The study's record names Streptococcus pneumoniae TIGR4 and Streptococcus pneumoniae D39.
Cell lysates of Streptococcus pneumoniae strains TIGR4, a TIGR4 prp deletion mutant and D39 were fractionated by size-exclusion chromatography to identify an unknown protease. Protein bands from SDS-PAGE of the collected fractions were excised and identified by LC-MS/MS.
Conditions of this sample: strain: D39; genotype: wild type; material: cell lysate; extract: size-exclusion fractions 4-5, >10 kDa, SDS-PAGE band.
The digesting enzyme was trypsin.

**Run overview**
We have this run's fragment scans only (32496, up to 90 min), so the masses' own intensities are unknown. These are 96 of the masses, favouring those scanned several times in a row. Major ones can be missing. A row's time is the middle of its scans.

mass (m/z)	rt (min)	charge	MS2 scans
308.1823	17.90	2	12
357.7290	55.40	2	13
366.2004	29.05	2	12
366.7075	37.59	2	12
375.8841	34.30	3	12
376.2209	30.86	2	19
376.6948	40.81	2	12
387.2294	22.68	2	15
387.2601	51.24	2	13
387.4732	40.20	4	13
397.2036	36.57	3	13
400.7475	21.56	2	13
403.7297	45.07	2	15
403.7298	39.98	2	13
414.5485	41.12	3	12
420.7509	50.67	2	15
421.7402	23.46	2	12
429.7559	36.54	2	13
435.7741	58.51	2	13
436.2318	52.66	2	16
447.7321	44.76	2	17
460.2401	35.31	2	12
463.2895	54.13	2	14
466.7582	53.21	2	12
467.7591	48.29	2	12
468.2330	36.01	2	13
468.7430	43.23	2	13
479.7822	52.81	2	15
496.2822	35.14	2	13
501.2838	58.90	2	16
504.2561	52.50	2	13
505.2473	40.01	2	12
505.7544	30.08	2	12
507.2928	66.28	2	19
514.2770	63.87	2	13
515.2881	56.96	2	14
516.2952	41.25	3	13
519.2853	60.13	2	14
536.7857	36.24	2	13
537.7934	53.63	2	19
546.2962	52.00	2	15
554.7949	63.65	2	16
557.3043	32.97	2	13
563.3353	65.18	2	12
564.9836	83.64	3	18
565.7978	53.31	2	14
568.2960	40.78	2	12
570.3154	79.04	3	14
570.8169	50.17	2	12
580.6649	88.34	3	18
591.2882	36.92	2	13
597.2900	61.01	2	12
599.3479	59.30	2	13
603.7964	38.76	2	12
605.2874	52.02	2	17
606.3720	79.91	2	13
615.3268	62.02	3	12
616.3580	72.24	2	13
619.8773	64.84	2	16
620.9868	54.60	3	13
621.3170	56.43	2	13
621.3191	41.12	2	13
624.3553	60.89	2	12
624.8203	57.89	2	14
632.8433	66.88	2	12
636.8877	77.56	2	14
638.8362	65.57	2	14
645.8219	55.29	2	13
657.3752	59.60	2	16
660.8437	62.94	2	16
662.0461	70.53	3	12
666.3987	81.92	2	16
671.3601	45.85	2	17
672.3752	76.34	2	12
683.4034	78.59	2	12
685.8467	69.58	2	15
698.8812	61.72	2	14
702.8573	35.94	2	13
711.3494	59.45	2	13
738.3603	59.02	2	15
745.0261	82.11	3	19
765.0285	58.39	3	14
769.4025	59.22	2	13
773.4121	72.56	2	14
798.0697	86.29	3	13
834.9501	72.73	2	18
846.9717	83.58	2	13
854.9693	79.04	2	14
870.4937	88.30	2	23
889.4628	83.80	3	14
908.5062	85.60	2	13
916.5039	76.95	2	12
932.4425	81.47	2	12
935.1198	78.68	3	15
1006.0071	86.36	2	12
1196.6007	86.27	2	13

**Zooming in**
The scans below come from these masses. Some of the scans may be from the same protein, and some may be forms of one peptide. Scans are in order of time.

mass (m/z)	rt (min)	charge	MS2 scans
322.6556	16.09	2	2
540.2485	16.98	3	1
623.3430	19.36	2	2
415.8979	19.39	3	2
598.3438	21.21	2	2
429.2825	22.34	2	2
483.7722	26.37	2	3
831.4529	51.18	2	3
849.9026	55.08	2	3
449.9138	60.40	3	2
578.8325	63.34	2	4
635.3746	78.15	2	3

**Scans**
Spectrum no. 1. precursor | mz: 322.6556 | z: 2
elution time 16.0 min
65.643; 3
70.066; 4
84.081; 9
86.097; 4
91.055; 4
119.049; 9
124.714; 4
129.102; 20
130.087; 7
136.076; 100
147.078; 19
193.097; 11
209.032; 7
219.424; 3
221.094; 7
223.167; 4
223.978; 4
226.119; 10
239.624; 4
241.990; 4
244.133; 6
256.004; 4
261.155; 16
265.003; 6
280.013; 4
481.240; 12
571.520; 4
Peptide candidates: unknown

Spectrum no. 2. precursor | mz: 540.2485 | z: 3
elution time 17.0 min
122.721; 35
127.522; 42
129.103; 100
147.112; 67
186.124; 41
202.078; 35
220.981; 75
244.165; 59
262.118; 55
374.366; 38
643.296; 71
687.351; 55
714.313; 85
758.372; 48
Peptide candidates:
1. GGGKPDMAM[Oxidation]AGGSNQPK | 0.85
2. GGGKPDM[Oxidation]AMAGGSNQPK | 0.05
Protein: Alanine--tRNA ligase (alaS, Q04JW5)
Labelled peaks for the leading candidate: y1+ 147.112; y2+ 244.165; y7+ 687.351; y8+ 758.372; b7+ 643.296; b8+ 714.313; y1-H2O+ 129.103; int(GK) 186.124

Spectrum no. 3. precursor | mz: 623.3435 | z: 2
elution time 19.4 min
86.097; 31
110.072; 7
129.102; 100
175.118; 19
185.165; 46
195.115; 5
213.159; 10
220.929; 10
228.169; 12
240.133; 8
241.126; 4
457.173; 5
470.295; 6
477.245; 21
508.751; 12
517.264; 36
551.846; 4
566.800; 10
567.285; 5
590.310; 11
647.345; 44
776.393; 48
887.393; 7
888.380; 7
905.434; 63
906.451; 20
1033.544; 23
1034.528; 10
Peptide candidates:
1. IVKEEGIGSGTR | 0.99
Protein: Alanine--tRNA ligase (alaS, Q04JW5)
Labelled peaks: y1+ 175.118; y5+ 477.245; y7+ 647.345; y8+ 776.393; y9+ 905.434; y10+ 1033.544; y10++ 517.264; y11++ 566.800; b2+ 213.159; b4+ 470.295; y10-NH3++ 508.751; a2+ 185.165; int(VK) 228.169; imm. L/I 86.097

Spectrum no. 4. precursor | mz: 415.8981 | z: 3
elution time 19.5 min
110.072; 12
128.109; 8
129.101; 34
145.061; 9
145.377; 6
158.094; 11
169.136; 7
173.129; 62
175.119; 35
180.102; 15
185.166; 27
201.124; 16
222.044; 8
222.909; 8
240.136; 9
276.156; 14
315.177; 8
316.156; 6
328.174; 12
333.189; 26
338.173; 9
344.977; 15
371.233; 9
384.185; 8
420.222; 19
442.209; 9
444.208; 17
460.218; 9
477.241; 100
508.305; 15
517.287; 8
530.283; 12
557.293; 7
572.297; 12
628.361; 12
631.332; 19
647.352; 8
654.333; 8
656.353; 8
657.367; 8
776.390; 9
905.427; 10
The same neutral mass as scan 3, in a different charge state and at about the same time. Shared peaks include scan 3's y1+, y5+, y7+, y8+ and y9+.
Peptide candidates:
1. IVKEEGIGSGTR | 0.99
Protein: Alanine--tRNA ligase (alaS, Q04JW5)
Labelled peaks: y1+ 175.119; y3+ 333.189; y4+ 420.222; y5+ 477.241; y7+ 647.352; y8+ 776.390; y9+ 905.427; b6+ 656.353; y1-NH3+ 158.094; y3-H2O+ 315.177; y3-NH3+ 316.156; y5-NH3+ 460.218; y9-H2O++ 444.208; a2+ 185.166; int(GS) 145.061

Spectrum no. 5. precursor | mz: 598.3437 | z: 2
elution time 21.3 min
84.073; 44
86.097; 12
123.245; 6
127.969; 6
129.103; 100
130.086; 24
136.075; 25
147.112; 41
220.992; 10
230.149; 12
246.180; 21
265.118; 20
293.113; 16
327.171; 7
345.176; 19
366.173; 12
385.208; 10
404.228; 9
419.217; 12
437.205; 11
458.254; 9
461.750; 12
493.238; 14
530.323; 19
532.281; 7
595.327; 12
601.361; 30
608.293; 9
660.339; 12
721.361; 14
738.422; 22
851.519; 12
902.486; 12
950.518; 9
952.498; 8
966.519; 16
Peptide candidates:
1. TKDLHAGNLVK | 0.99
Protein: Alanine--tRNA ligase (alaS, Q04JW5)
Labelled peaks: y1+ 147.112; y2+ 246.180; y5+ 530.323; y6+ 601.361; y7+ 738.422; y8+ 851.519; y9+ 966.519; b2+ 230.149; b3+ 345.176; b4+ 458.254; b5+ 595.327; b8++ 419.217; b9+ 950.518; y1-H2O+ 129.103; y1-NH3+ 130.086; b3-H2O+ 327.171; int(DLH) 366.173; imm. L/I 86.097

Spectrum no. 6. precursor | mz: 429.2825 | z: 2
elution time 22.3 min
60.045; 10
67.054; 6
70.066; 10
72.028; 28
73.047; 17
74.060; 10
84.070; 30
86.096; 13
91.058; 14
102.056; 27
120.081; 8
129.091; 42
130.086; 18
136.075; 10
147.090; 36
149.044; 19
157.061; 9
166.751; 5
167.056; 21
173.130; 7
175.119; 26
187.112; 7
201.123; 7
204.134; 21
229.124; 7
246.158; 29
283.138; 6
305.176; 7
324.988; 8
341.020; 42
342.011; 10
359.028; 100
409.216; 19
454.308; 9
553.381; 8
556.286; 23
Peptide candidates:
1. RILAVTGK | 0.90
Protein: Alanine--tRNA ligase (alaS, Q04JW5)
Labelled peaks: y2+ 204.134; b4+ 454.308; b5+ 553.381; y1-NH3+ 130.086; imm. T 74.060; imm. L/I 86.096

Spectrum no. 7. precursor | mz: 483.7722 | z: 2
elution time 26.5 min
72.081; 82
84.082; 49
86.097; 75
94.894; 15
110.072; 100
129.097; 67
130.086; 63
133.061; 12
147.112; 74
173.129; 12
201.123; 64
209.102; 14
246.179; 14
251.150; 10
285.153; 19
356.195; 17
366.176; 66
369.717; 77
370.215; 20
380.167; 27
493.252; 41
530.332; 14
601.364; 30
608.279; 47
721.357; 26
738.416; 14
Against scan 5, this peptide measures about 229.14 Da lighter. The peaks in common include scan 5's y1+, y2+, y5+, y6+ and y7+. Shifted by that mass: scan 5's b5+ to 366.176 (b3+ here).
Peptide candidates:
1. DLHAGNLVK | 0.99
Protein: Alanine--tRNA ligase (alaS, Q04JW5)
Labelled peaks: y1+ 147.112; y2+ 246.179; y5+ 530.332; y6+ 601.364; y7+ 738.416; y7++ 369.717; b3+ 366.176; b6+ 608.279; b7+ 721.357; y1-NH3+ 130.086; a2+ 201.123; int(HA) 209.102; int(LH) 251.150; int(GNL) 285.153; int(HAGN) 380.167; imm. V 72.081; imm. K-NH3 84.082; imm. L/I 86.097; imm. H 110.072

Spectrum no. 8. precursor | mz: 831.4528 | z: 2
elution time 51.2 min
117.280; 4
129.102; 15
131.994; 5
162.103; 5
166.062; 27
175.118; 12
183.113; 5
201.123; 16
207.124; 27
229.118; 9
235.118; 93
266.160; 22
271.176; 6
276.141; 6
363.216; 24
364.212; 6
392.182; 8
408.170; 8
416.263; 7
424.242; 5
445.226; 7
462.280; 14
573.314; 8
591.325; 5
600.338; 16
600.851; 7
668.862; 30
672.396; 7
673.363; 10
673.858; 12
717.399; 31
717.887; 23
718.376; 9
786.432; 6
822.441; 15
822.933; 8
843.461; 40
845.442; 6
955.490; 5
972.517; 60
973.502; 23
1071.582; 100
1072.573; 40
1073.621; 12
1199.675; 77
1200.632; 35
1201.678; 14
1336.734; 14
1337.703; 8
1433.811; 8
Peptide candidates:
1. EVPHKVEGLQEQLR | 0.99
Protein: Alanine--tRNA ligase (alaS, Q04JW5)
Labelled peaks: y1+ 175.118; y3+ 416.263; y5+ 673.363; y7+ 843.461; y8+ 972.517; y9+ 1071.582; y10+ 1199.675; y10++ 600.338; y11+ 1336.734; y11++ 668.862; y12++ 717.399; b2+ 229.118; b5+ 591.325; y2-NH3+ 271.176; y8-NH3+ 955.490; b4-H2O+ 445.226; b5-H2O+ 573.314; a2+ 201.123; precursor-H2O++ 822.441; precursor-NH3++ 822.933; int(PH-CO) 207.124; int(PH) 235.118; int(HK) 266.160; int(PHK) 363.216; int(VPHK) 462.280

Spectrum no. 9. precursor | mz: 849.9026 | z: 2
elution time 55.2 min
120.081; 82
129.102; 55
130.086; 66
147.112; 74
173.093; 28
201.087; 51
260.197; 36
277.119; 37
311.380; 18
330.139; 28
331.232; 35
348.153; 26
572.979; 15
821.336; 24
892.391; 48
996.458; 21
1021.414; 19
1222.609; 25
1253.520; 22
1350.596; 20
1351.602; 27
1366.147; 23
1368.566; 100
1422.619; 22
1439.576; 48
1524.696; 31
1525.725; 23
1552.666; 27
Peptide candidates:
1. EAFEAYREQEDALK | 0.99
Protein: Alanine--tRNA ligase (alaS, Q04JW5)
Labelled peaks: y1+ 147.112; y2+ 260.197; y3+ 331.232; y10+ 1222.609; b2+ 201.087; b3+ 348.153; b8+ 996.458; b10+ 1253.520; b11+ 1368.566; b13+ 1552.666; y1-H2O+ 129.102; y1-NH3+ 130.086; b3-H2O+ 330.139; a2+ 173.093; a13+ 1524.696; int(FE) 277.119; imm. F 120.081

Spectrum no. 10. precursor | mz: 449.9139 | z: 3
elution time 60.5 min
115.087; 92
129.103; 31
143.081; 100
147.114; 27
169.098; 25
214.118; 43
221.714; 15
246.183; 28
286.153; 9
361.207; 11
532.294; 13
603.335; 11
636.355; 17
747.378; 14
Peptide candidates:
1. AAAAAAGDIFKDVK | 0.90
Protein: Alanine--tRNA ligase (alaS, Q04JW5)
Labelled peaks: y1+ 147.114; y2+ 246.183; y3+ 361.207; y10++ 532.294; y12++ 603.335; b2+ 143.081; b3+ 214.118; y1-H2O+ 129.103; a2+ 115.087

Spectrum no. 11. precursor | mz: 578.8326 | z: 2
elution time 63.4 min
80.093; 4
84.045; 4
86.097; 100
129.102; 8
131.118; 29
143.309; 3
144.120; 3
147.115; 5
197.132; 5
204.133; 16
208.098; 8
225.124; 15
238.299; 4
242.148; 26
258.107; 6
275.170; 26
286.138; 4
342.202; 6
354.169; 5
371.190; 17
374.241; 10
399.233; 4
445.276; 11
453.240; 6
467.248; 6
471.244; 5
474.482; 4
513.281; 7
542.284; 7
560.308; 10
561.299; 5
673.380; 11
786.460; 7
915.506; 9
Peptide candidates:
1. IQELLDAVAGK | 0.99
Protein: Alanine--tRNA ligase (alaS, Q04JW5)
Labelled peaks: y1+ 147.115; y2+ 204.133; y3+ 275.170; y4+ 374.241; y5+ 445.276; y6+ 560.308; y7+ 673.380; y8+ 786.460; y9+ 915.506; b2+ 242.148; b3+ 371.190; y1-H2O+ 129.102; y6-H2O+ 542.284; y10-H2O++ 513.281; b2-NH3+ 225.124; b3-NH3+ 354.169; b4-NH3+ 467.248; int(QE) 258.107; int(DAV) 286.138; int(LLD) 342.202; int(ELLD) 471.244; imm. E-H2O 84.045; imm. L/I 86.097

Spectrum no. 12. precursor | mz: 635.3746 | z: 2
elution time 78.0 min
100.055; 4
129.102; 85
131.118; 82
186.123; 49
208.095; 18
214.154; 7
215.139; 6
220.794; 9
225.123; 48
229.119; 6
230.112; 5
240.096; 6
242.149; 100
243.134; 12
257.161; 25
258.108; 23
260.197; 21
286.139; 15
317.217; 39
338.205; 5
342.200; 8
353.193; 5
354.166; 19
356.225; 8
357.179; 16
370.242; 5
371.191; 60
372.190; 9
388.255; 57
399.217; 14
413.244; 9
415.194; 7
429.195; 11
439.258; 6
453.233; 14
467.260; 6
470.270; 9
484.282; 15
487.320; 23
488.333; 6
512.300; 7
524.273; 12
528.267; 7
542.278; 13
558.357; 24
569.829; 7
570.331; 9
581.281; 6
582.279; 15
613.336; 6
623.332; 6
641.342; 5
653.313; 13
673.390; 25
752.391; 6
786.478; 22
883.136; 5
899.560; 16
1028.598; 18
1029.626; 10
Relative to scan 11, the neutral mass is about 113.08 Da heavier. Shared peaks include that scan's b2+ and b3+. Shifted by that mass: scan 11's y1+ to 260.197 (y2+ here), y2+ to 317.217 (y3+ here), y3+ to 388.255 (y4+ here), y4+ to 487.320 (y5+ here), y5+ to 558.357 (y6+ here).
Peptide candidates:
1. IQELLDAVAGKL | 0.99
Protein: Alanine--tRNA ligase (alaS, Q04JW5)
Labelled peaks: y2+ 260.197; y3+ 317.217; y4+ 388.255; y5+ 487.320; y6+ 558.357; y7+ 673.390; y8+ 786.478; y9+ 899.560; y10+ 1028.598; b2+ 242.149; b3+ 371.191; b4+ 484.282; b11++ 569.829; y4-H2O+ 370.242; b2-NH3+ 225.123; b3-NH3+ 354.166; a2+ 214.154; int(GK) 186.123; int(EL-CO) 215.139; int(LD) 229.119; int(QE-CO) 230.112; int(QE-H2O) 240.096; int(EL) 243.134; int(AGK) 257.161; int(QE) 258.108; int(DAV) 286.139; int(LLD) 342.200; int(DAVA) 357.179; b11++ iso1 570.331

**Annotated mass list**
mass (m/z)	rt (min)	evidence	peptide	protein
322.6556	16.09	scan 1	unassigned	-
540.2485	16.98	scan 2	GGGKPDMAM[Oxidation]AGGSNQPK (site uncertain)	alaS
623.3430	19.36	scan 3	IVKEEGIGSGTR	alaS
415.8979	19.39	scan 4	IVKEEGIGSGTR	alaS
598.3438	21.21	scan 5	TKDLHAGNLVK	alaS
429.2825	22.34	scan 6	RILAVTGK	alaS
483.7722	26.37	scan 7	DLHAGNLVK	alaS
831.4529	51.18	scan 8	EVPHKVEGLQEQLR	alaS
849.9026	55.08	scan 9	EAFEAYREQEDALK	alaS
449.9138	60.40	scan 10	AAAAAAGDIFKDVK	alaS
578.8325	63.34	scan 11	IQELLDAVAGK	alaS
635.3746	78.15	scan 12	IQELLDAVAGKL	alaS

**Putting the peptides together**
- Scans 2, 3, 4, 5, 6, 7, 8, 9, 10, 11 and 12: 10 peptides of Alanine--tRNA ligase (alaS, Q04JW5). These scans cover residues 685-718, 731-744, 757-770, 824-834 and 844-872 of its 872 residues.